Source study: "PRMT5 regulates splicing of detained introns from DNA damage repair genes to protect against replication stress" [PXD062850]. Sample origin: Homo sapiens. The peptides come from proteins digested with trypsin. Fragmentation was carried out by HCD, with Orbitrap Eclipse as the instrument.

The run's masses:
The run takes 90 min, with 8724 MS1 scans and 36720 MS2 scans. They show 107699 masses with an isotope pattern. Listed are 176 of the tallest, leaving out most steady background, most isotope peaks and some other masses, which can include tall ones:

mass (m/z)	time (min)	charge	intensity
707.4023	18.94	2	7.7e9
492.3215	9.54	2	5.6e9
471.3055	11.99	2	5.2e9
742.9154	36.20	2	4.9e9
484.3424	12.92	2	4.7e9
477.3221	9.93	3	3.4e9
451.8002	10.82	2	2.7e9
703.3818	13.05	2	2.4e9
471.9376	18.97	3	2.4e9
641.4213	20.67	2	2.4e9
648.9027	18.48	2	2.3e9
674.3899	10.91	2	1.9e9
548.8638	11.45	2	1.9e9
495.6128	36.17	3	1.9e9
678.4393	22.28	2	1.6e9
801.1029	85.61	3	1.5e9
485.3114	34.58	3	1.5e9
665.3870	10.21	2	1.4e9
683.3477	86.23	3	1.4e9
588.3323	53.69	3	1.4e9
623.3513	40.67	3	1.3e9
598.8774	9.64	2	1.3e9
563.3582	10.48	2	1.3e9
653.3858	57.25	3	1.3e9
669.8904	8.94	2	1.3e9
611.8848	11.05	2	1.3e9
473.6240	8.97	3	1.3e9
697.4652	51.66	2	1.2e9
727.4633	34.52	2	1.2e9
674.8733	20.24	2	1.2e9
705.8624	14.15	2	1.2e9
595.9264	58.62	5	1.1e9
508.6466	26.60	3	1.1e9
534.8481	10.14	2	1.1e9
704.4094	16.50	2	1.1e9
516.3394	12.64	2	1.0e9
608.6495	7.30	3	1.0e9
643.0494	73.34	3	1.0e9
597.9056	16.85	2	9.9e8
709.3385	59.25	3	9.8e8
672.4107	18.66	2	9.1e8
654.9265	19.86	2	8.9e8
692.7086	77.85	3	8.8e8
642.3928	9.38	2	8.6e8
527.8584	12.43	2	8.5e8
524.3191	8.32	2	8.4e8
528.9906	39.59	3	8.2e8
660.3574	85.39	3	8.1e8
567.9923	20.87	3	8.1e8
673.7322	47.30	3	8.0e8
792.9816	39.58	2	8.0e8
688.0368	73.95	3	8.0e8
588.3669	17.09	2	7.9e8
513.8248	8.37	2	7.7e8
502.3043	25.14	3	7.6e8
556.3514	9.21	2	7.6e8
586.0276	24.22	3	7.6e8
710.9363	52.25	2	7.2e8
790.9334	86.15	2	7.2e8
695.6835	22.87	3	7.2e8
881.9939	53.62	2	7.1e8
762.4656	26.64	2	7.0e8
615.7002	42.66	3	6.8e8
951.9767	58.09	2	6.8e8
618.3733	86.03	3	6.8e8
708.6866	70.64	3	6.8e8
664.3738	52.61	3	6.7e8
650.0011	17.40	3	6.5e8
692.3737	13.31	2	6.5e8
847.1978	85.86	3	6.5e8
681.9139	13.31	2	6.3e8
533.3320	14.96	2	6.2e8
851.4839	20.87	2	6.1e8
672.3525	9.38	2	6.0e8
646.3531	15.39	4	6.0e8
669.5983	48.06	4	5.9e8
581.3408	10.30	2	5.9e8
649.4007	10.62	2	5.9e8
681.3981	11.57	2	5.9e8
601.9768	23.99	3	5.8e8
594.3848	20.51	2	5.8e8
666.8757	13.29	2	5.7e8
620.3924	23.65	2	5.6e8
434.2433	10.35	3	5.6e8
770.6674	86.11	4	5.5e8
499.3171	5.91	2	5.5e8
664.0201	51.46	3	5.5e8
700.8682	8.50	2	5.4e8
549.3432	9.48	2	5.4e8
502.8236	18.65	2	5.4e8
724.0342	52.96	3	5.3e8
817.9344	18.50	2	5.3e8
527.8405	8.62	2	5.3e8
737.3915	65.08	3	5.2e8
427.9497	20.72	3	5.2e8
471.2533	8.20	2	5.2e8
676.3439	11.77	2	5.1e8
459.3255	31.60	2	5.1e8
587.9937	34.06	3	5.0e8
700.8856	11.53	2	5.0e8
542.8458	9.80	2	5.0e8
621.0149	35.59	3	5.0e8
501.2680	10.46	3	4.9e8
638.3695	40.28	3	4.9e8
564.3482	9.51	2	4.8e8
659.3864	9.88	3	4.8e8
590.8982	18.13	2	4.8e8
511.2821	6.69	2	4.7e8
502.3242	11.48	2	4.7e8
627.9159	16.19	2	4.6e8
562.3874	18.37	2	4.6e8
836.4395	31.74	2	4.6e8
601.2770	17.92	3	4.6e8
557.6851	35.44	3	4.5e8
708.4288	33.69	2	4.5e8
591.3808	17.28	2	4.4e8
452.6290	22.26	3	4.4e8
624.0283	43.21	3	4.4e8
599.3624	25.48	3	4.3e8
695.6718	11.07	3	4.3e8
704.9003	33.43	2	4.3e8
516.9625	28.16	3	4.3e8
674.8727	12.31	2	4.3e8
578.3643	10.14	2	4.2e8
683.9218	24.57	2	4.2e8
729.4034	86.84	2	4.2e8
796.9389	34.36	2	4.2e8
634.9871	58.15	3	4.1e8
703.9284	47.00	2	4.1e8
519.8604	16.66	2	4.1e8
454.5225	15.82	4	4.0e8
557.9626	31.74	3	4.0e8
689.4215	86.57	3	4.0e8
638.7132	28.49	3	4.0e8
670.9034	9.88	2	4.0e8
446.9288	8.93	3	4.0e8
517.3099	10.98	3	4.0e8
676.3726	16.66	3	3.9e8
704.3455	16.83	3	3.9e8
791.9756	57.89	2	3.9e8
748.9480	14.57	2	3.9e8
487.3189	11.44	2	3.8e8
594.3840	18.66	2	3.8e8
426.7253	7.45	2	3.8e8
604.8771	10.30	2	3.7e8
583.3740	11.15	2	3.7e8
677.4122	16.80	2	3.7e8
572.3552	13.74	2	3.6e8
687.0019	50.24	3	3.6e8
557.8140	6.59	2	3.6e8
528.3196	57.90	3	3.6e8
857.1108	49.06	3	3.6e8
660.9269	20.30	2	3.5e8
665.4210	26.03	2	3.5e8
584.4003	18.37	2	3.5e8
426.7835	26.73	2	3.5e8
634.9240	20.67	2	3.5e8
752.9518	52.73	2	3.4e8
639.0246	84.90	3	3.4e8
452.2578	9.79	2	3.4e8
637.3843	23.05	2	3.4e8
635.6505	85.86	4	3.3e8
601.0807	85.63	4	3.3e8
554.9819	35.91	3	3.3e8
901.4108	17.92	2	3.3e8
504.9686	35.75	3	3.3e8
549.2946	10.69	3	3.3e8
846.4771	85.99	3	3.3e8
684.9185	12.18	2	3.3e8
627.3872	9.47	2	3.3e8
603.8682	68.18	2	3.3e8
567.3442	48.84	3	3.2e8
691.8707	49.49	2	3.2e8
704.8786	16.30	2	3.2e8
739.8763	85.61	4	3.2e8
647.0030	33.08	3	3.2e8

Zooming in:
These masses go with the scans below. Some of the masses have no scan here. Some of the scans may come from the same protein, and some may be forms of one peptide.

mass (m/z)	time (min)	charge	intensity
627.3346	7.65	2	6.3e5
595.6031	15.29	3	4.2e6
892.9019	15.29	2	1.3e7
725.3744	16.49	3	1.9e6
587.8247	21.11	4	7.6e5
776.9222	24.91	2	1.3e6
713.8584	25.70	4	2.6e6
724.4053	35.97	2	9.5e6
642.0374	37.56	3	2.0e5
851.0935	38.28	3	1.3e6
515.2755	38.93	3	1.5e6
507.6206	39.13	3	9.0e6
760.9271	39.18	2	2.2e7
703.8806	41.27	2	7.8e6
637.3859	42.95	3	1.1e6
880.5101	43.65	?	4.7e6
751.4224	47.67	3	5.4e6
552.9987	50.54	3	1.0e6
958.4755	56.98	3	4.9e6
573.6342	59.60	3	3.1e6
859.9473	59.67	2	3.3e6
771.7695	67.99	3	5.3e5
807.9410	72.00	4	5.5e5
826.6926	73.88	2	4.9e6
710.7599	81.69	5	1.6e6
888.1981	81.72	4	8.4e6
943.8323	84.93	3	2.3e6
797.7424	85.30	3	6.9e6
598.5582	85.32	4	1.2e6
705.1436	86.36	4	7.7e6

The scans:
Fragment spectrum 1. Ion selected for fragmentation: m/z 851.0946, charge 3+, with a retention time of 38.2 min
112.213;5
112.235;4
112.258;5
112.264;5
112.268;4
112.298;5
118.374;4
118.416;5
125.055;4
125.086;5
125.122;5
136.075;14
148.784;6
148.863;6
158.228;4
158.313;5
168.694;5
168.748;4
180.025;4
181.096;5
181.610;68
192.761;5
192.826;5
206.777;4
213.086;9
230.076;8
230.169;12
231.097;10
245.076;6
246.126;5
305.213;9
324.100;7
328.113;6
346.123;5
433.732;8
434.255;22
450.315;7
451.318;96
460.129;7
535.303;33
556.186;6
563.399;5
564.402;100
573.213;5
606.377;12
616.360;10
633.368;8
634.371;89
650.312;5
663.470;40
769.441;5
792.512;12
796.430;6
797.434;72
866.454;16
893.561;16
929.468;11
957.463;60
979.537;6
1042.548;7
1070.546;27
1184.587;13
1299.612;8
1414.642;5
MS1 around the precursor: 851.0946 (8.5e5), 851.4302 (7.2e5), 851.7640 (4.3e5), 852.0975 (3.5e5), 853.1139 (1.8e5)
Identified fragments: 136.075 is imm Y, 213.086 is int. ET-H2O, 230.076 is int. ND, 231.097 is int. ET, 245.076 is int. DE, 305.213 is whole tag, 324.100 is int. YC[+57.0215], 328.113 is int. DET-H2O, 346.123 is int. DET, 434.255 is b1+, 451.318 is y1+, 460.129 is int. NDDD, 535.303 is b2+, 564.402 is y2+, 606.377 is a3+, 616.360 is b3-H2O+, 634.371 is b3+, 663.470 is y3+, 769.441 is a4+, 792.512 is y4+, 797.434 is b4+, 893.561 is y5+, 929.468 is a5+, 957.463 is b5+, 1042.548 is a6+, 1070.546 is b6+, 1184.587 is b7+, 1299.612 is b8+, 1414.642 is b9+
Rank 1: [+304.2071]-ETVYC[+57.0215]LNDDDETEVLK[+304.2071]
Confidence: 0.99

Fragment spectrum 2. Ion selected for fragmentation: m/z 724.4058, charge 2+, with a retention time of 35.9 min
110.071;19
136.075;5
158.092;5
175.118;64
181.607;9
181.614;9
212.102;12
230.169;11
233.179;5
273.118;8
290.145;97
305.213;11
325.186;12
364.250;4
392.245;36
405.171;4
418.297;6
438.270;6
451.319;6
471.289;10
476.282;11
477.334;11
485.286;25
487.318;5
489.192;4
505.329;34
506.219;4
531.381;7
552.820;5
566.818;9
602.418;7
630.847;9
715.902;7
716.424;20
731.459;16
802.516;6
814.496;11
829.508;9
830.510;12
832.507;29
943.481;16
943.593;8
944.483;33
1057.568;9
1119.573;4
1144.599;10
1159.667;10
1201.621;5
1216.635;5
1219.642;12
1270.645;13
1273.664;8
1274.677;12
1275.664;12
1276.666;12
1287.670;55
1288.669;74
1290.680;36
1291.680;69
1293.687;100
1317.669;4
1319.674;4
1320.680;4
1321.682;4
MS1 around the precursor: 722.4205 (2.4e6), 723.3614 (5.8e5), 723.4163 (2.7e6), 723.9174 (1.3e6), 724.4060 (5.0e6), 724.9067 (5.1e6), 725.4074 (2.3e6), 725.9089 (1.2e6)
Identified fragments: 158.092 is y1-NH3+, 175.118 is y1+, 273.118 is y2-NH3+, 290.145 is y2+, 305.213 is whole tag, 325.186 is int. LPN, 364.250 is a1+, 392.245 is b1+, 405.171 is y3+, 438.270 is int. LPNI, 477.334 is a2+, 487.318 is b2-H2O+, 489.192 is y4-NH3+, 505.329 is b2+, 506.219 is y4+, 716.424 is b4+, 829.508 is b5+, 943.481 is y8+
Rank 1: [+304.2071]-SLPNILTDDR
Confidence: 0.99

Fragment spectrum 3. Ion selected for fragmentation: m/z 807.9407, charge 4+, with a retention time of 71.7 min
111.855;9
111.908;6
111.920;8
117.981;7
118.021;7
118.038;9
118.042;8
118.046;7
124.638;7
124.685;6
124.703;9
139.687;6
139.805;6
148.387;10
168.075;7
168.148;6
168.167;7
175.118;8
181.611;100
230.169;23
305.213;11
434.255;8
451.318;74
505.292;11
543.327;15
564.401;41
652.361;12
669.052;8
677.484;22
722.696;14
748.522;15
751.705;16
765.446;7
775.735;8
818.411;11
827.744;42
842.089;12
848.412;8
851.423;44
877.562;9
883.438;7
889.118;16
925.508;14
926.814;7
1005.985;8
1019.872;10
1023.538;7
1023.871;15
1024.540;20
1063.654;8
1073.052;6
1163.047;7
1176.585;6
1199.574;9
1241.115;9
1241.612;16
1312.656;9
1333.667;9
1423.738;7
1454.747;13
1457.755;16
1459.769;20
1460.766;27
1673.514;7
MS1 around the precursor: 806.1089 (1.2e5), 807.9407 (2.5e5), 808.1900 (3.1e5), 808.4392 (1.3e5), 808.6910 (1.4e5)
Identified fragments: 305.213 is whole tag, 434.255 is b1+, 451.318 is y1+, 505.292 is b2+, 564.401 is y2+, 652.361 is b3+, 677.484 is y3+, 748.522 is y4+, 765.446 is b4+, 877.562 is y5+, 1063.654 is y7+, 1176.585 is b16++, 1241.115 is b17++, 1241.612 is b17++ 13C
Rank 1: [+304.2071]-EAFLNTEDK[+304.2071]GDSLDSVEALIK[+304.2071] + a sodium ion in place of a proton (+21.982 Da) (site open)
Confidence: 0.90

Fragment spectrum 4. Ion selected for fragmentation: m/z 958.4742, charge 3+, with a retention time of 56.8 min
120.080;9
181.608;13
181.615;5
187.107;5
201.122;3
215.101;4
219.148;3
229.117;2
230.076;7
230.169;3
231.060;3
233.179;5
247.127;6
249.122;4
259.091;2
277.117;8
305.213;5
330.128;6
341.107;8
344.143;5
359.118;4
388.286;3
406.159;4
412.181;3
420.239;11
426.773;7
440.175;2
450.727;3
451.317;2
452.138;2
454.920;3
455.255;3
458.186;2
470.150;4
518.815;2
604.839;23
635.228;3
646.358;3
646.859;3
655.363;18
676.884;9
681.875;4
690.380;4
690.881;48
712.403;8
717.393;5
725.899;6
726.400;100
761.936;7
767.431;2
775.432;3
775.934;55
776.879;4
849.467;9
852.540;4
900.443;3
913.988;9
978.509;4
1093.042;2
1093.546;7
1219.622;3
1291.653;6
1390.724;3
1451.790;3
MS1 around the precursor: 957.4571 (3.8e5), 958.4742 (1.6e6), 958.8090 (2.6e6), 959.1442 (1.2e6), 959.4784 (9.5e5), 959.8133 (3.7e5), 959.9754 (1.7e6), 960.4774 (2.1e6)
Identified fragments: 120.080 is imm F, 187.107 is int. DV-CO, 215.101 is int. DV, 229.117 is y2-H2O+, 230.076 is int. GGD, 231.060 is int. DD, 247.127 is y2+, 249.122 is int. FE-CO, 259.091 is int. EE, 277.117 is int. FE, 305.213 is whole tag, 330.128 is int. DVD, 344.143 is int. DDL, 359.118 is int. EGGD, 406.159 is int. FEE, 420.239 is b1+, 426.773 is b2++, 458.186 is int. PSGDT, 518.815 is b4++, 604.839 is b6++, 646.358 is b7-H2O++, 646.859 is b7-H2O++ 13C, 655.363 is b7++, 681.875 is b8-H2O++, 690.881 is b8++, 717.393 is b9-H2O++, 726.400 is b9++, 775.934 is b10++, 849.467 is b11++, 852.540 is b2+, 913.988 is b12++, 978.509 is b13++, 1093.042 is b16++, 1451.790 is b9+
Rank 1: [+304.2071]-DK[+304.2071]PSGDTAAVFEEGGDVDDLLD
Confidence: 0.99

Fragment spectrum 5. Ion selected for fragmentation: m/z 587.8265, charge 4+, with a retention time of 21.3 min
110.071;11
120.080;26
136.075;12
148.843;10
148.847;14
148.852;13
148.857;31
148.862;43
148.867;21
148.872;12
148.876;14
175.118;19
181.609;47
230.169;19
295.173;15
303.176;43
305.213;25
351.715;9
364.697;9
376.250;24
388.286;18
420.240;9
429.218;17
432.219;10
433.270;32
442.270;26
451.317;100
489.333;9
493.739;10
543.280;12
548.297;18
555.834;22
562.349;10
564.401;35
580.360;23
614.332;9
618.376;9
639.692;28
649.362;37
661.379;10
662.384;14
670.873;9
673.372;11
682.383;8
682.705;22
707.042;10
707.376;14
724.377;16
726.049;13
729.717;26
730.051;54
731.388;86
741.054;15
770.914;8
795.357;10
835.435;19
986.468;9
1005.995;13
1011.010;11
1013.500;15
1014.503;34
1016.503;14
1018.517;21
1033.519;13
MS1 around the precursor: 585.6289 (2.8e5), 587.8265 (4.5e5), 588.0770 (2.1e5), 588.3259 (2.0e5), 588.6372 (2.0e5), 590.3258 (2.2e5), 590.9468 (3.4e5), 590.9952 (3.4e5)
Identified fragments: 120.080 is imm F, 175.118 is y1+, 303.176 is y2+, 305.213 is whole tag, 376.250 is b1+, 432.219 is y3+, 614.332 is y7++, 639.692 is b11+++, 662.384 is b3-NH3+, 670.873 is y8++, 682.705 is b12+++, 770.914 is y10++, 795.357 is y6+, 835.435 is y11++
Rank 1: [+304.2071]-AFREEAIK[+304.2071]FSEEQR
Confidence: 0.99

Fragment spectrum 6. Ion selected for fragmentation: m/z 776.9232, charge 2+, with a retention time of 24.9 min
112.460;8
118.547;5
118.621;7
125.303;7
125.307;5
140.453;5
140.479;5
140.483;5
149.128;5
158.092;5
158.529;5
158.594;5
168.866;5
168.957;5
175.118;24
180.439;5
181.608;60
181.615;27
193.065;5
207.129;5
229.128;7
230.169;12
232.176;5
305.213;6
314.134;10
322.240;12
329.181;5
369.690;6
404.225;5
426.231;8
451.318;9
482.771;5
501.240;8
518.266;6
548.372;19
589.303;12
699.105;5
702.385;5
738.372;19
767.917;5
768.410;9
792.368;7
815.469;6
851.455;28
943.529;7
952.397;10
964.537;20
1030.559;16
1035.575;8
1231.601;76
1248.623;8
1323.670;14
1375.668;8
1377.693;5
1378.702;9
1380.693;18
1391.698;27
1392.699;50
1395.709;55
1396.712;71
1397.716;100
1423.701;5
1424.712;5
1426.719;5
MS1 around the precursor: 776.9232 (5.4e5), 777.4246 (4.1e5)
Identified fragments: 158.092 is y1-NH3+, 175.118 is y1+, 229.128 is y2-NH3+, 305.213 is whole tag, 329.181 is int. SQL, 404.225 is y4+, 501.240 is y5-NH3+, 518.266 is y5+, 589.303 is y6+, 702.385 is y7+, 738.372 is b3+, 767.917 is precursor-H2O++, 768.410 is precursor-NH3++, 815.469 is y8+, 851.455 is b4+, 943.529 is y9+, 964.537 is b5+, 1030.559 is y10+, 1035.575 is b6+
Rank 1: [+304.2071]-W[+31.9898]SQLLANSAAR
Confidence: 0.90

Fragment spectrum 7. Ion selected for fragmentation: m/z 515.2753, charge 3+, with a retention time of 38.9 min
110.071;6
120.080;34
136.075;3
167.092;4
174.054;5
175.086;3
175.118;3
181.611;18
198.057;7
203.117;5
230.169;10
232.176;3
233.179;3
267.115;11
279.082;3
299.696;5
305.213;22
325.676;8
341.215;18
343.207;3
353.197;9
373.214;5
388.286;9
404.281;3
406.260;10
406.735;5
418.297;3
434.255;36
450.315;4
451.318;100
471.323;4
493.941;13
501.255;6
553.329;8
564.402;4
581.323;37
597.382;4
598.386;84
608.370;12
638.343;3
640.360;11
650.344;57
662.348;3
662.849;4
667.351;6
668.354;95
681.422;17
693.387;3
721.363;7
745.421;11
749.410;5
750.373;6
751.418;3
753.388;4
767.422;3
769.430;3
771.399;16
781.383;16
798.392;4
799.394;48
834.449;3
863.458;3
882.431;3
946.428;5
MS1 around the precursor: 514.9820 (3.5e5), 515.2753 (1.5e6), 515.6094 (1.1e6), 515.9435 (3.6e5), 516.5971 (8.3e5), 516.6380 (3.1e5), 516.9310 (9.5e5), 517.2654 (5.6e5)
Identified fragments: 120.080 is imm F, 279.082 is int. MM[+15.9949], 299.696 is y2++, 305.213 is whole tag, 341.215 is y3-CH4SO++, 373.214 is y3++, 406.260 is a1+, 434.255 is b1+, 451.318 is y1+, 493.941 is precursor-CH4SO+++, 553.329 is a2+, 581.323 is b2+, 598.386 is y2+, 640.360 is a3+, 650.344 is b3-H2O+, 668.354 is b3+, 681.422 is y3-CH4SO+, 745.421 is y3+, 771.399 is a4+, 781.383 is b4-H2O+, 799.394 is b4+, 882.431 is b5-CH4SO+, 946.428 is b5+
Rank 1: [+304.2071]-EFSMM[+15.9949]FK[+304.2071]
Confidence: 0.99

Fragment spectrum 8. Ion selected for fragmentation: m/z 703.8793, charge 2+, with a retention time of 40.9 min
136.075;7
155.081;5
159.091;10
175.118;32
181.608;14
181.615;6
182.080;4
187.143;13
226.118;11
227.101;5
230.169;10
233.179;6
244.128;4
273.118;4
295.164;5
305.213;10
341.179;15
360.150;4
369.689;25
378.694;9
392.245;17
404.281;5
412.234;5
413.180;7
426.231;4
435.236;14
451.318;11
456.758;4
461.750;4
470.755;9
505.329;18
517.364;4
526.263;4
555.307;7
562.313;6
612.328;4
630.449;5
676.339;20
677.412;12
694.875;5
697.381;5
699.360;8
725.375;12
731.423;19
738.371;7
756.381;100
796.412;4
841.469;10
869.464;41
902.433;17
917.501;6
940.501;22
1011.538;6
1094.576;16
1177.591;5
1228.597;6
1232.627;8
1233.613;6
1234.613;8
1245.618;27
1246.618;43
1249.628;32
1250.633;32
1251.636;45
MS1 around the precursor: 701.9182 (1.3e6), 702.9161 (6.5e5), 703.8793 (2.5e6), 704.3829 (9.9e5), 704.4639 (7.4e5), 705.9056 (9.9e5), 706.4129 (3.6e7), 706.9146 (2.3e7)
Identified fragments: 159.091 is imm W, 175.118 is y1+, 273.118 is y2-NH3+, 305.213 is whole tag, 360.150 is y3-NH3+, 392.245 is b1+, 505.329 is b2+, 676.339 is y5+, 694.875 is precursor-H2O++, 731.423 is b4+, 902.433 is y7+, 917.501 is b5+
Rank 1: [+304.2071]-SLPEWLSDR
Confidence: 0.99

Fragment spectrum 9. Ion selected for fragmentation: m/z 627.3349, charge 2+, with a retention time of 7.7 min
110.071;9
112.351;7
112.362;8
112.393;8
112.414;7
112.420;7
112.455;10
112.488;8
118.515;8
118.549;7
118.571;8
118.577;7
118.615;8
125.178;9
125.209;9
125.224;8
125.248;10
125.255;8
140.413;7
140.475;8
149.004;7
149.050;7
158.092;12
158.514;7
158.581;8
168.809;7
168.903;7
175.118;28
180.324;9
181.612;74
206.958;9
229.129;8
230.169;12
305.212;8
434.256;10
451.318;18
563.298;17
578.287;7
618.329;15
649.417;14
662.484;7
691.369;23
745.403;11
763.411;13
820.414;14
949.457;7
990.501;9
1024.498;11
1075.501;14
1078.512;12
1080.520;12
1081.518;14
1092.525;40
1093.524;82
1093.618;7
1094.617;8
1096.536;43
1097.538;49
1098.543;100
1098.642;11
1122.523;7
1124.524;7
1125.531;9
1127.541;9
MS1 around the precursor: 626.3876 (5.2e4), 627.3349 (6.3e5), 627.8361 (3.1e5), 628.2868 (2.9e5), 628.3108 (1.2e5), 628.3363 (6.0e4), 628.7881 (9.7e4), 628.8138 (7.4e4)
Identified fragments: 158.092 is y1-NH3+, 175.118 is y1+, 229.129 is y2-NH3+, 305.212 is whole tag, 434.256 is b1+, 563.298 is b2+, 578.287 is y6+, 618.329 is precursor-H2O++, 691.369 is y7+, 745.403 is b4-H2O+, 763.411 is b4+, 820.414 is y8+, 990.501 is b7-H2O+
Rank 1: [+304.2071]-EELSASSAR
Confidence: 0.99

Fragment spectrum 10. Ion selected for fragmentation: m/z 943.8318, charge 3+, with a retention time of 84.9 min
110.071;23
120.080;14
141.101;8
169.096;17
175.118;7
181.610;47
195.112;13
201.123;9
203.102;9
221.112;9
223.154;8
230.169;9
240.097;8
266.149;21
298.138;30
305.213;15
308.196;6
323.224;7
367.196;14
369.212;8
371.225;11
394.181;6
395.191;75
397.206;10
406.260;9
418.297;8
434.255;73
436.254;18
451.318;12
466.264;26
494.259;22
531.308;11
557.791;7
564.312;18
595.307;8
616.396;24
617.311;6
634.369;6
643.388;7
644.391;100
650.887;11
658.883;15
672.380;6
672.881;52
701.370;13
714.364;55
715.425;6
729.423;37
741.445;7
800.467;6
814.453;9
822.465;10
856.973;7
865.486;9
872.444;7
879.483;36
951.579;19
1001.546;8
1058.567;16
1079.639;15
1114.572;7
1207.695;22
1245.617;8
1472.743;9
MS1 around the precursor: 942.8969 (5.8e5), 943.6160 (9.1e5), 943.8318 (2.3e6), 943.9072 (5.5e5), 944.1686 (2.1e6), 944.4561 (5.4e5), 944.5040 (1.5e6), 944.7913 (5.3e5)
Identified fragments: 110.071 is imm H, 141.101 is int. PA-CO, 169.096 is int. PA, 195.112 is int. PP, 201.123 is int. VT, 203.102 is y2-H2O+, 221.112 is y2+, 266.149 is int. PPA, 298.138 is int. PAE, 305.213 is whole tag, 308.196 is int. PLP, 394.181 is int. QQH, 395.191 is int. PPAE, 397.206 is int. PAEV, 406.260 is a1+, 434.255 is b1+, 436.254 is int. PPIQ, 494.259 is int. PPAEV, 531.308 is b2+, 564.312 is int. PPIQQ, 595.307 is int. PPAEVT, 616.396 is a3+, 617.311 is y6+, 644.391 is b3+, 672.881 is b9++, 701.370 is int. PPIQQH, 714.364 is y7+, 729.423 is b10++, 741.445 is b4+, 822.465 is b11++, 879.483 is b12++, 951.579 is b6+, 1001.546 is b14++, 1058.567 is b15++, 1079.639 is b7+, 1207.695 is b8+
Rank 1: [+304.2071]-EPLPPIQQHIWNMLNPPAEVTT
Confidence: 0.99

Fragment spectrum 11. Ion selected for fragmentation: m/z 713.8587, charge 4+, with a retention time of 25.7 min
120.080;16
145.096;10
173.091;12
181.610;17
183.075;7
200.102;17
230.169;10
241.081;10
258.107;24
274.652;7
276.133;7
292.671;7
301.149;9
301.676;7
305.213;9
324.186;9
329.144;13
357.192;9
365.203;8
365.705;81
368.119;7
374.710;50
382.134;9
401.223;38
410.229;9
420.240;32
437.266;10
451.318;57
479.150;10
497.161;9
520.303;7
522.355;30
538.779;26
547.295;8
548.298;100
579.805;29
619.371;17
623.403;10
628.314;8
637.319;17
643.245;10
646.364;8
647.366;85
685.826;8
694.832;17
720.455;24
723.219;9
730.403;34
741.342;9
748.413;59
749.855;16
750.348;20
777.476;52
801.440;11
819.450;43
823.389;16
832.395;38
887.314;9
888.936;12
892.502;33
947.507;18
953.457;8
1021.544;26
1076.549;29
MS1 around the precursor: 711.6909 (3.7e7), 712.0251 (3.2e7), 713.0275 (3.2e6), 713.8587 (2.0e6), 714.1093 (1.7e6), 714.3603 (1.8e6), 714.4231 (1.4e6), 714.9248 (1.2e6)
Identified fragments: 120.080 is imm F, 145.096 is int. TA-CO, 173.091 is int. TA, 200.102 is int. AQ, 258.107 is int. QE, 276.133 is int. FQ, 301.149 is int. TAQ, 305.213 is whole tag, 329.144 is int. AQE, 368.119 is int. DN[+0.9840]H, 382.134 is int. N[+0.9840]HE, 420.240 is b1+, 451.318 is y1+, 497.161 is int. DN[+0.9840]HE, 520.303 is a2+, 522.355 is y2+, 548.298 is b2+, 579.805 is y8++, 619.371 is a3+, 623.403 is y3+, 628.314 is y9-H2O++, 637.319 is y9++, 647.366 is b3+, 685.826 is y10-H2O++, 694.832 is y10++, 720.455 is y4+, 730.403 is b4-H2O+, 748.413 is b4+, 749.855 is y11-H2O++, 750.348 is y11-NH3++, 777.476 is y5+, 801.440 is b5-H2O+, 819.450 is b5+, 823.389 is y12-H2O++, 832.395 is y12++, 888.936 is y13++, 892.502 is y6+, 947.507 is b6+, 953.457 is y14++, 1021.544 is y7+, 1076.549 is b7+
Rank 1: [+304.2071]-DQVTAQEIFQDN[+0.9840]HEDGPTAK[+304.2071]
Confidence: 0.98

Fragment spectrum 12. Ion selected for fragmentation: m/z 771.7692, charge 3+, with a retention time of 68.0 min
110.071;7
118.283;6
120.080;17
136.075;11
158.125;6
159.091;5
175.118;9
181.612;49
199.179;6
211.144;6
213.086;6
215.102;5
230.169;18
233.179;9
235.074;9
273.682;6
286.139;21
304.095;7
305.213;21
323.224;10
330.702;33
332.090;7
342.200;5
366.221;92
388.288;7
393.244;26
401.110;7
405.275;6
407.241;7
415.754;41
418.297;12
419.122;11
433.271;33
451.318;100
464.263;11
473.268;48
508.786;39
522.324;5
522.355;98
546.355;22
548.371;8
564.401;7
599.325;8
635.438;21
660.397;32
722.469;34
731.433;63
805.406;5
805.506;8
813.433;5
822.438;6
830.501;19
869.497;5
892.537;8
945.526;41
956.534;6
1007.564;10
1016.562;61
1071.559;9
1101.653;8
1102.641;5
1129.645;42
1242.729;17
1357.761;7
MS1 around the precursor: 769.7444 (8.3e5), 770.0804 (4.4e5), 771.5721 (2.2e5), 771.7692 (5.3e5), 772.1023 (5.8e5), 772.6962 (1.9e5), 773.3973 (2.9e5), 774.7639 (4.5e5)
Identified fragments: 215.102 is int. VD, 235.074 is int. SM[+15.9949], 286.139 is int. AVD, 305.213 is whole tag, 342.200 is int. LID, 405.275 is a1+, 433.271 is b1+, 451.318 is y1+, 522.355 is y2+, 546.355 is b2+, 635.438 is y3+, 660.397 is b3+, 722.469 is y4+, 731.433 is b4+, 805.506 is y5-CH4SO+, 830.501 is b5+, 869.497 is y5+, 892.537 is y6-CH4SO+, 945.526 is b6+, 956.534 is y6+, 1007.564 is y7-CH4SO+, 1016.562 is b7+, 1071.559 is y7+, 1101.653 is a8+, 1129.645 is b8+, 1242.729 is b9+, 1357.761 is b10+
Rank 1: [+304.2071]-QLNAVDALIDSM[+15.9949]SLAK[+304.2071]
Confidence: 0.99

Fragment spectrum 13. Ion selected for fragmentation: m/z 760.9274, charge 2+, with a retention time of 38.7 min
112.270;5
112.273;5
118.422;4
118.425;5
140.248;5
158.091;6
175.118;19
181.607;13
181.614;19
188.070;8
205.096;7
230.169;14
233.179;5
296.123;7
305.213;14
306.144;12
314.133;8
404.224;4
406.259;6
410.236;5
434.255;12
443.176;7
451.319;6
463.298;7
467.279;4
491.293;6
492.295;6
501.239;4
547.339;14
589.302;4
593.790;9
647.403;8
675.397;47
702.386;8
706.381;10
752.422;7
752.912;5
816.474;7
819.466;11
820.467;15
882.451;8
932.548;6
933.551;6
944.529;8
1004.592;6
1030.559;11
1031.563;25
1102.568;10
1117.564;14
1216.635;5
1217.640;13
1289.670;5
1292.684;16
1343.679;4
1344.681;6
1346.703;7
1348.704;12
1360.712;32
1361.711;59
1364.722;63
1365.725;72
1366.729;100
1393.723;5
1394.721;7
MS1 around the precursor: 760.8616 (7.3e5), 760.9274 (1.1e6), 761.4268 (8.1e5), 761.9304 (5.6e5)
Relative to scan 6, the neutral mass is about 31.99 Da lighter. Recurring here: that scan's y1+, y4+, y6+, y7+ and y10+. Moved by the same mass: that scan's b3+ to 706.381, b4+ to 819.466, b5+ to 932.548.
Identified fragments: 158.091 is y1-NH3+, 175.118 is y1+, 305.213 is whole tag, 404.224 is y4+, 463.298 is a1+, 491.293 is b1+, 501.239 is y5-NH3+, 589.302 is y6+, 702.386 is y7+, 706.381 is b3+, 819.466 is b4+, 932.548 is b5+, 933.551 is b5+ 13C, 1030.559 is y10+
Rank 1: [+304.2071]-WSQLLANSAAR
Confidence: 0.90

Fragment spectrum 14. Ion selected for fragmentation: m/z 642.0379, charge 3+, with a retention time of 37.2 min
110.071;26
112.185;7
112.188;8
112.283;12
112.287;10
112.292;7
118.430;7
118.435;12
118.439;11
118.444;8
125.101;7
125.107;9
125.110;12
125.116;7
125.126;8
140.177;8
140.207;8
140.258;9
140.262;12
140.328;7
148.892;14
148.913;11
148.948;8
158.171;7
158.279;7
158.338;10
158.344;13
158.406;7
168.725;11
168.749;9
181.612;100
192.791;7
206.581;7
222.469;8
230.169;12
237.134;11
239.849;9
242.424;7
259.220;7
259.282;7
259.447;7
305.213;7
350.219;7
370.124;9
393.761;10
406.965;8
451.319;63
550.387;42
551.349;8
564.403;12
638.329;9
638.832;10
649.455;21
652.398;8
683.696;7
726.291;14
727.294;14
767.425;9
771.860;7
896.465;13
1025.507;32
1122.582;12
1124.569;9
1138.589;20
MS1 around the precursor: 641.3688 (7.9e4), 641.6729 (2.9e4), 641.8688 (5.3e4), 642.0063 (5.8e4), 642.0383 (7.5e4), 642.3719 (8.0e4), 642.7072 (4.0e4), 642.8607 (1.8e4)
Identified fragments: 110.071 is imm H, 305.213 is whole tag, 350.219 is int. LHV, 393.761 is y4++, 451.319 is y1+, 550.387 is y2+, 551.349 is b2+, 638.329 is b8++, 638.832 is b8++ 13C, 649.455 is y3+, 652.398 is b3+, 767.425 is b4+, 896.465 is b5+, 1025.507 is b6+, 1138.589 is b7+
Rank 1: [+304.2071]-FVTDEELHVVK[+304.2071]
Confidence: 0.99

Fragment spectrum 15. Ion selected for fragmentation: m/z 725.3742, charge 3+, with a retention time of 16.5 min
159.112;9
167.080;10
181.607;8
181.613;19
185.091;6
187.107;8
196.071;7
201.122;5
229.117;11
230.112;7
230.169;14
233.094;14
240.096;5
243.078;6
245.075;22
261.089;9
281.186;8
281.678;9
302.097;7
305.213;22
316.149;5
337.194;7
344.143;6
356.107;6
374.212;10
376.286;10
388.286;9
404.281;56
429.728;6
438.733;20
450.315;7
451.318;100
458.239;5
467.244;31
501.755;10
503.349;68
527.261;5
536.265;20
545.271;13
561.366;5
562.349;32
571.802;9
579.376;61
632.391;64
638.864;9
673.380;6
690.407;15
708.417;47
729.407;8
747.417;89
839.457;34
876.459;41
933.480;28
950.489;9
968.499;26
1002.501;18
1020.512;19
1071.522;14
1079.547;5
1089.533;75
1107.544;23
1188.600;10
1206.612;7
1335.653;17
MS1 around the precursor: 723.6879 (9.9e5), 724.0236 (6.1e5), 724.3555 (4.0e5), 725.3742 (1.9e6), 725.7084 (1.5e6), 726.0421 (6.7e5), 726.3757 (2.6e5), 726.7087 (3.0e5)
Identified fragments: 159.112 is int. SV-CO, 187.107 is int. SV, 201.122 is int. VE-CO, 229.117 is int. VE, 233.094 is int. EM-CO, 243.078 is int. EM-H2O, 245.075 is int. ED, 261.089 is int. EM, 281.678 is y2-NH3++, 302.097 is int. DEG, 305.213 is whole tag, 316.149 is int. SVE, 344.143 is int. VED, 376.286 is a1+, 404.281 is b1+, 451.318 is y1+, 503.349 is b2+, 561.366 is y2-H2O+, 562.349 is y2-NH3+, 579.376 is y2+, 632.391 is b3+, 690.407 is y3-H2O+, 708.417 is y3+, 729.407 is b4-H2O+, 747.417 is b4+, 839.457 is y4+, 876.459 is b5+, 933.480 is b6+, 950.489 is y5-H2O+, 968.499 is y5+, 1002.501 is b7-H2O+, 1020.512 is b7+, 1079.547 is a8+, 1089.533 is b8-H2O+, 1107.544 is b8+, 1188.600 is b9-H2O+, 1206.612 is b9+, 1335.653 is b10+
Rank 1: [+304.2071]-VVEDEGSSVEMEQK[+304.2071]
Confidence: 0.99

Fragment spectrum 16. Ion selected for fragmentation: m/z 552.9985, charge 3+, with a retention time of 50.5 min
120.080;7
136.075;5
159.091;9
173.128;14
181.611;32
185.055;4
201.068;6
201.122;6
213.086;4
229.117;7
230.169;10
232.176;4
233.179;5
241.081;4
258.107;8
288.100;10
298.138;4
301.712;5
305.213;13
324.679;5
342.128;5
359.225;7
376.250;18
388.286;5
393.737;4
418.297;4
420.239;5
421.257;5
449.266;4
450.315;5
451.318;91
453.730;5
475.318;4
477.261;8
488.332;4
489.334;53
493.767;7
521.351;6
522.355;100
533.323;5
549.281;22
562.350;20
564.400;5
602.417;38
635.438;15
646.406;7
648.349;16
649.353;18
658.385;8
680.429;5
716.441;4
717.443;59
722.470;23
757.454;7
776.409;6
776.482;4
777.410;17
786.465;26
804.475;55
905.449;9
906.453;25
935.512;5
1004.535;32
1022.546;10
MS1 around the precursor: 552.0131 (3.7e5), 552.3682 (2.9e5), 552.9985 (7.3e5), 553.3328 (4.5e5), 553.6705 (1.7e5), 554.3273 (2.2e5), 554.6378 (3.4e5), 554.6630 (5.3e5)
Compared with scan 12, the neutral mass is about 656.31 Da lighter. Recurring here: that scan's y1+, y2+, y3+ and y4+.
Identified fragments: 173.128 is int. SL-CO, 201.122 is int. SL, 229.117 is int. ID, 305.213 is whole tag, 376.250 is b1+, 451.318 is y1+, 489.334 is b2+, 522.355 is y2+, 602.417 is b3+, 635.438 is y3+, 717.443 is b4+, 722.470 is y4+, 776.482 is a5+, 786.465 is b5-H2O+, 804.475 is b5+, 935.512 is b6+, 1004.535 is b7-H2O+, 1022.546 is b7+
Rank 1: [+304.2071]-ALIDSMSLAK[+304.2071]
Confidence: 0.99

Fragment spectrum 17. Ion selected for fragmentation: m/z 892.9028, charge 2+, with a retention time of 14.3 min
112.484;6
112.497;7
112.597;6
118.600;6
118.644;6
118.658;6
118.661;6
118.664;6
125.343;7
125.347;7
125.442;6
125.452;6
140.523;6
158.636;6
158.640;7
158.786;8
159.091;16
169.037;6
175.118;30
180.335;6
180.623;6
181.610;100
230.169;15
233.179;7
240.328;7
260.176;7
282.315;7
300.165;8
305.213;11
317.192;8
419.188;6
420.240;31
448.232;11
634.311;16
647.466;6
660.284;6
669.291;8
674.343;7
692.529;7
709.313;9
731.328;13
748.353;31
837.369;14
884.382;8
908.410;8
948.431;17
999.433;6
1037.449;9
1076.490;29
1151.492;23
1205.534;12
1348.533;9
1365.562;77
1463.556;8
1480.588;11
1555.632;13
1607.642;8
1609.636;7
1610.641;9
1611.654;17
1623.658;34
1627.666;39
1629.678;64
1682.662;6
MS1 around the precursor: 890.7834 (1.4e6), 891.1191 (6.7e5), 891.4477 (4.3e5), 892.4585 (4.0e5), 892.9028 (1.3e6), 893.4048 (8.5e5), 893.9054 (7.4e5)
Identified fragments: 159.091 is imm W, 175.118 is y1+, 300.165 is y3-NH3+, 305.213 is whole tag, 317.192 is y3+, 420.240 is b1+, 448.232 is y4+, 634.311 is y5+, 709.313 is b3+, 731.328 is y6-NH3+, 748.353 is y6+, 837.369 is b4+, 884.382 is precursor-NH3++, 908.410 is b5+, 948.431 is y8+, 1037.449 is b6+, 1076.490 is y9+, 1151.492 is b7+, 1205.534 is y10+, 1348.533 is y11-NH3+, 1365.562 is y11+
Rank 1: [+304.2071]-DC[+57.0215]EQAENWMAAR
Confidence: 0.99

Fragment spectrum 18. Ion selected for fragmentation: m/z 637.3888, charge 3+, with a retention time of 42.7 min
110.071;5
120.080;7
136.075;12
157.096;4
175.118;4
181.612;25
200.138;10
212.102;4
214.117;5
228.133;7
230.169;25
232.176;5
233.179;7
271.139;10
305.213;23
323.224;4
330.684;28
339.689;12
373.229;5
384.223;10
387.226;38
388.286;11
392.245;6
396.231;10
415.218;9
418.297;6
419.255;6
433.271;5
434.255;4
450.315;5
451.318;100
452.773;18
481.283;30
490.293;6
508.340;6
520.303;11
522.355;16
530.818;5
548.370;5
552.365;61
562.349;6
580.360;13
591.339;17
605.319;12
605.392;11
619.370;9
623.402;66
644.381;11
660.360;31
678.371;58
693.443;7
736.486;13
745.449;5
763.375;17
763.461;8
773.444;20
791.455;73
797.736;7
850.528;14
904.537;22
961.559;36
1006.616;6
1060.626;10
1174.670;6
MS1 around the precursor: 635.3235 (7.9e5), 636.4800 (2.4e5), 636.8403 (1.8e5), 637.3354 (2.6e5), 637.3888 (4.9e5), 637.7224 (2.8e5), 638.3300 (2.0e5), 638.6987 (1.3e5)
Identified fragments: 157.096 is int. GV, 200.138 is int. NL-CO, 214.117 is int. VN, 228.133 is int. NL, 271.139 is int. GVN, 305.213 is whole tag, 384.223 is int. IGVN, 392.245 is b1+, 451.318 is y1+, 520.303 is b2+, 552.365 is y2+, 591.339 is b3+, 605.392 is y3-H2O+, 623.402 is y3+, 660.360 is b4-H2O+, 678.371 is b4+, 736.486 is y4+, 763.461 is a5+, 773.444 is b5-H2O+, 791.455 is b5+, 850.528 is y5+, 904.537 is b6+, 961.559 is b7+, 1006.616 is y7+, 1060.626 is b8+, 1174.670 is b9+
Rank 1: [+304.2071]-SQASIIGVNLATK[+304.2071]
Confidence: 0.99

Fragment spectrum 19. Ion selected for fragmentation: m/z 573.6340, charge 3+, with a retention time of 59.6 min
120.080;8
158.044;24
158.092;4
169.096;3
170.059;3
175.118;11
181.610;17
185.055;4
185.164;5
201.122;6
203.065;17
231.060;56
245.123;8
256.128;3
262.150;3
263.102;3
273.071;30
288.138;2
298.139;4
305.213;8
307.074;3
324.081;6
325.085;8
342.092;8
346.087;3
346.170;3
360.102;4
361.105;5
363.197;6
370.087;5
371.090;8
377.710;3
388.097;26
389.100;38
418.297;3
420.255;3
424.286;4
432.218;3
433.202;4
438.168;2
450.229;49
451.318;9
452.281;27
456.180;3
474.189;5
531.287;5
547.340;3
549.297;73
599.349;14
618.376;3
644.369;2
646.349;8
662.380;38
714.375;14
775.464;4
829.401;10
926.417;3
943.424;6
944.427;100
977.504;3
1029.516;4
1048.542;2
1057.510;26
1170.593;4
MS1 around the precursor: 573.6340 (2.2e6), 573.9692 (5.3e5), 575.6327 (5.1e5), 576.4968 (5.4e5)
Identified fragments: 120.080 is imm F, 158.092 is y1-NH3+, 175.118 is y1+, 203.065 is int. DD-CO, 231.060 is int. DD, 245.123 is y2-NH3+, 262.150 is y2+, 263.102 is int. FD, 305.213 is whole tag, 346.087 is int. DDD, 346.170 is y3-NH3+, 363.197 is y3+, 424.286 is a1+, 432.218 is y4-H2O+, 433.202 is y4-NH3+, 450.229 is y4+, 452.281 is b1+, 531.287 is y5-H2O+, 549.297 is y5+, 599.349 is b2+, 644.369 is y6-H2O+, 662.380 is y6+, 714.375 is b3+, 775.464 is y7+, 829.401 is b4+, 926.417 is b5-H2O+, 944.427 is b5+, 1029.516 is a6+, 1057.510 is b6+, 1170.593 is b7+
Rank 1: [+304.2071]-FFDDDLLVSTSR
Confidence: 0.99

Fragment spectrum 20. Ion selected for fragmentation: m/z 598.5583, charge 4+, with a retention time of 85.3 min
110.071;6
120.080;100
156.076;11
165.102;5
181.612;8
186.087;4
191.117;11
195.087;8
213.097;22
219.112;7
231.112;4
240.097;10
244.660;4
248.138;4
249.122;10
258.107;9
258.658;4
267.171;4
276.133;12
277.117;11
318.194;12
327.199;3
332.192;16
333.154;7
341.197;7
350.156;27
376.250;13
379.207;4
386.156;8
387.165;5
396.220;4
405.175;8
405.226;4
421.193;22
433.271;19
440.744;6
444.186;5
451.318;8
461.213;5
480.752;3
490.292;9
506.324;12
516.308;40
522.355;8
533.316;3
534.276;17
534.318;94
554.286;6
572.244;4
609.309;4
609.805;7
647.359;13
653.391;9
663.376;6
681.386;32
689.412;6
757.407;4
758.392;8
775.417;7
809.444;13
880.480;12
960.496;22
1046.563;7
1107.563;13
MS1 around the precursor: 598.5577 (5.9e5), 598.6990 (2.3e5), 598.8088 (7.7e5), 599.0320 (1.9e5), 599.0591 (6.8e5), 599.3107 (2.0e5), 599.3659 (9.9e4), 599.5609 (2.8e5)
Identified fragments: 110.071 is imm H, 120.080 is imm F, 156.076 is y1+, 186.087 is int. GQ, 191.117 is int. AF-CO, 195.087 is y2-H2O+, 213.097 is y2+, 219.112 is int. AF, 231.112 is int. TF-H2O, 240.097 is int. EQ-H2O, 248.138 is int. FQ-CO, 249.122 is int. TF, 258.107 is int. EQ, 276.133 is int. FQ, 277.117 is int. FE, 333.154 is int. QFG, 350.156 is y3+, 376.250 is b1+, 379.207 is int. LAHG, 387.165 is int. FEQ-H2O, 405.175 is int. FEQ, 421.193 is y4+, 433.271 is b2+, 461.213 is int. QFGQ, 480.752 is y9++, 506.324 is a3+, 516.308 is b3-H2O+, 534.276 is y5+, 534.318 is b3+, 554.286 is y10++, 609.805 is y11-NH3++, 647.359 is y6+, 653.391 is a4+, 663.376 is b4-H2O+, 681.386 is b4+, 758.392 is y7-NH3+, 775.417 is y7+, 809.444 is b5+, 880.480 is b6+, 960.496 is y9+, 1107.563 is y10+
Rank 1: [+304.2071]-AGTFQAFEQFGQQLLAHGH
Confidence: 0.99

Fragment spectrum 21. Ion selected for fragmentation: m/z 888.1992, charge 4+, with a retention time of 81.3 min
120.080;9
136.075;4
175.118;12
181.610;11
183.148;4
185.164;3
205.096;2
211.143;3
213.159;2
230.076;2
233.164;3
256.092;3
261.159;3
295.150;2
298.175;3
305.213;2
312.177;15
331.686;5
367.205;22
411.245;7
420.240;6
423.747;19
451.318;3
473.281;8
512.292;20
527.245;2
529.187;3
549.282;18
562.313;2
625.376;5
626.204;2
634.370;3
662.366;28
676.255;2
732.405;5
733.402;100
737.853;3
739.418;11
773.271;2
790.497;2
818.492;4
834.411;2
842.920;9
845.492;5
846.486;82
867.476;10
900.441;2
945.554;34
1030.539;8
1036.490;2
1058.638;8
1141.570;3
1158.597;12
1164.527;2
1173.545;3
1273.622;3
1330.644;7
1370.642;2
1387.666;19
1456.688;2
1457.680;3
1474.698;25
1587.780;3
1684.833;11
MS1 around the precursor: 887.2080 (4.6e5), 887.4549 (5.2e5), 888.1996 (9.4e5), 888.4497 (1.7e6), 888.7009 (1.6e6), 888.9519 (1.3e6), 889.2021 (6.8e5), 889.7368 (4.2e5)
Identified fragments: 120.080 is imm F, 136.075 is imm Y, 175.118 is y1+, 183.148 is int. PL-CO, 185.164 is int. LV-CO, 205.096 is int. FG, 211.143 is int. PL, 213.159 is int. LV, 230.076 is int. DN, 233.164 is int. LF-CO, 261.159 is int. LF, 295.150 is y2-NH3+, 298.175 is int. PLS, 305.213 is whole tag, 312.177 is y2+, 411.245 is y3+, 420.240 is b1+, 512.292 is y4+, 527.245 is int. PLSGGD, 549.282 is b2+, 625.376 is y5+, 634.370 is a3+, 662.366 is b3+, 733.402 is b4+, 737.853 is y13++, 739.418 is y6+, 818.492 is a5+, 834.411 is y15-NH3++, 842.920 is y15++, 846.486 is b5+, 867.476 is y7+, 945.554 is b6+, 1030.539 is y8+, 1036.490 is y19++, 1058.638 is b7+, 1141.570 is y9-NH3+, 1158.597 is y9+, 1164.527 is y22-NH3++, 1273.622 is y10+, 1330.644 is y11+, 1370.642 is y12-NH3+, 1387.666 is y12+, 1456.688 is y13-H2O+, 1457.680 is y13-NH3+, 1474.698 is y13+, 1587.780 is y14+, 1684.833 is y15+
Rank 1: [+304.2071]-DEIALVLFGTDGTDNPLSGGDQYQNITVHR
Confidence: 0.99

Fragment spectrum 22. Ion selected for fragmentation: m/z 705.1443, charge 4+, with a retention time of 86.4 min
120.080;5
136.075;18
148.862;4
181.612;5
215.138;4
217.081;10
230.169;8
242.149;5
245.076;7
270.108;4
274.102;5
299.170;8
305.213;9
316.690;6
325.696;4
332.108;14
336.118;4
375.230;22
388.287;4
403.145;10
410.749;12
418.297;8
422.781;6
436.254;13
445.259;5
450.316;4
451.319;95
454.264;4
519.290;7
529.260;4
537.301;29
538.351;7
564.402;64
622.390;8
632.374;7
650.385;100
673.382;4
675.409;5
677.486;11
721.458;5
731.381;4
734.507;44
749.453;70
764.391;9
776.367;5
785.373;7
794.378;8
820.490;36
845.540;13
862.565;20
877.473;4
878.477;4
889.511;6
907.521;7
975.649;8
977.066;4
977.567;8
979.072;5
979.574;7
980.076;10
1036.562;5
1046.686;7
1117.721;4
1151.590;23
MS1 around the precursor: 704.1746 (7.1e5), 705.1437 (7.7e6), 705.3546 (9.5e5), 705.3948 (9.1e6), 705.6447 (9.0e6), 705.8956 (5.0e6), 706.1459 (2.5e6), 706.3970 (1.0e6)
Identified fragments: 136.075 is imm Y, 215.138 is int. TL, 217.081 is int. SE, 242.149 is int. IQ, 245.076 is int. ED, 274.102 is int. GDT, 299.170 is int. IQG, 305.213 is whole tag, 332.108 is int. SED, 336.118 is int. DYG, 403.145 is int. ASED, 436.254 is b1+, 451.319 is y1+, 519.290 is b2-H2O+, 537.301 is b2+, 564.402 is y2+, 622.390 is a3+, 632.374 is b3-H2O+, 650.385 is b3+, 677.486 is y3+, 721.458 is a4+, 734.507 is y4+, 749.453 is b4+, 820.490 is b5+, 845.540 is y5-NH3+, 862.565 is y5+, 889.511 is b6-H2O+, 907.521 is b6+, 975.649 is y6+, 1036.562 is b7+, 1046.686 is y7+, 1117.721 is y8+, 1151.590 is b8+
Rank 1: [+304.2071]-MTLVASEDYGDTLAAIQGLLK[+304.2071]
Confidence: 0.99

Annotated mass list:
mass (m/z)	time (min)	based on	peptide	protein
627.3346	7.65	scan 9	[+304.2071]-EELSASSAR	KIF20B
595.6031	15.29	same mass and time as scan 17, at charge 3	[+304.2071]-DC[+57.0215]EQAENWMAAR	SPTAN1
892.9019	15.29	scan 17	[+304.2071]-DC[+57.0215]EQAENWMAAR	SPTAN1
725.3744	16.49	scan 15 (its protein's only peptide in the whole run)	[+304.2071]-VVEDEGSSVEMEQK[+304.2071]	CCDC82 (rests on one peptide)
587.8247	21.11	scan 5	[+304.2071]-AFREEAIK[+304.2071]FSEEQR	XRCC5
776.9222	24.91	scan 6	[+304.2071]-W[+31.9898]SQLLANSAAR	SPTAN1
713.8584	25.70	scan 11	[+304.2071]-DQVTAQEIFQDN[+0.9840]HEDGPTAK[+304.2071]	XRCC5
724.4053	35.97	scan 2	[+304.2071]-SLPNILTDDR	NOL10
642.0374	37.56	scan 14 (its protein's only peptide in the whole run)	[+304.2071]-FVTDEELHVVK[+304.2071]	LCA5 (rests on one peptide)
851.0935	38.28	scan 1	[+304.2071]-ETVYC[+57.0215]LNDDDETEVLK[+304.2071]	XRCC5
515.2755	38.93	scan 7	[+304.2071]-EFSMM[+15.9949]FK[+304.2071]	SPTAN1
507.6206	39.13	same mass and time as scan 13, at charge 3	[+304.2071]-WSQLLANSAAR	SPTAN1
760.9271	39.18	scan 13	[+304.2071]-WSQLLANSAAR	SPTAN1
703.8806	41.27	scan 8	[+304.2071]-SLPEWLSDR	NOL10
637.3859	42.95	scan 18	[+304.2071]-SQASIIGVNLATK[+304.2071]	KIF20B
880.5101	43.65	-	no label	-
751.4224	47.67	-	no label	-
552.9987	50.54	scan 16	[+304.2071]-ALIDSMSLAK[+304.2071]	XRCC5
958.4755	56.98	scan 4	[+304.2071]-DK[+304.2071]PSGDTAAVFEEGGDVDDLLD	XRCC5
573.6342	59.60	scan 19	[+304.2071]-FFDDDLLVSTSR	PDE6D
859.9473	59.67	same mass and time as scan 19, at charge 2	[+304.2071]-FFDDDLLVSTSR	PDE6D
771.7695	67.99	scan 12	[+304.2071]-QLNAVDALIDSM[+15.9949]SLAK[+304.2071]	XRCC5
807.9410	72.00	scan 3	[+304.2071]-EAFLNTEDK[+304.2071]GDSLDSVEALIK[+304.2071] with a sodium ion in place of a proton (+21.982 Da) (unlocalised)	SPTAN1
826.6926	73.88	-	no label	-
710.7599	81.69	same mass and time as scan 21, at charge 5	[+304.2071]-DEIALVLFGTDGTDNPLSGGDQYQNITVHR	XRCC5
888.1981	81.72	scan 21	[+304.2071]-DEIALVLFGTDGTDNPLSGGDQYQNITVHR	XRCC5
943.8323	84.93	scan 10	[+304.2071]-EPLPPIQQHIWNMLNPPAEVTT	XRCC5
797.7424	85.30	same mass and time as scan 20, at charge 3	[+304.2071]-AGTFQAFEQFGQQLLAHGH	SPTAN1
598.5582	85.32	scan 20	[+304.2071]-AGTFQAFEQFGQQLLAHGH	SPTAN1
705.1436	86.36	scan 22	[+304.2071]-MTLVASEDYGDTLAAIQGLLK[+304.2071]	SPTAN1

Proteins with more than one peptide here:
- Scans 1, 4, 5, 10, 11, 12, 16 and 21: 8 peptides of X-ray repair cross-complementing protein 5 (XRCC5, P13010). These scans cover residues 52-81, 292-307, 450-465, 503-524, 546-565, 641-654 and 709-730 of its 732 residues.
- Scans 2 and 8: 2 peptides of Nucleolar protein 10 (NOL10, Q9BSC4). These scans cover residues 19-27 and 475-484 of its 688 residues.
- Scans 3, 6, 7, 13, 17, 20 and 22: 6 peptides of Spectrin alpha chain, non-erythrocytic 1 (SPTAN1, Q13813). These scans cover residues 1392-1410, 1453-1485, 1890-1910, 2065-2075 and 2327-2333 of its 2472 residues.
- Scans 9 and 18: 2 peptides of Kinesin-like protein KIF20B (KIF20B, Q96Q89). These scans cover residues 1262-1270 and 1712-1724 of its 1820 residues.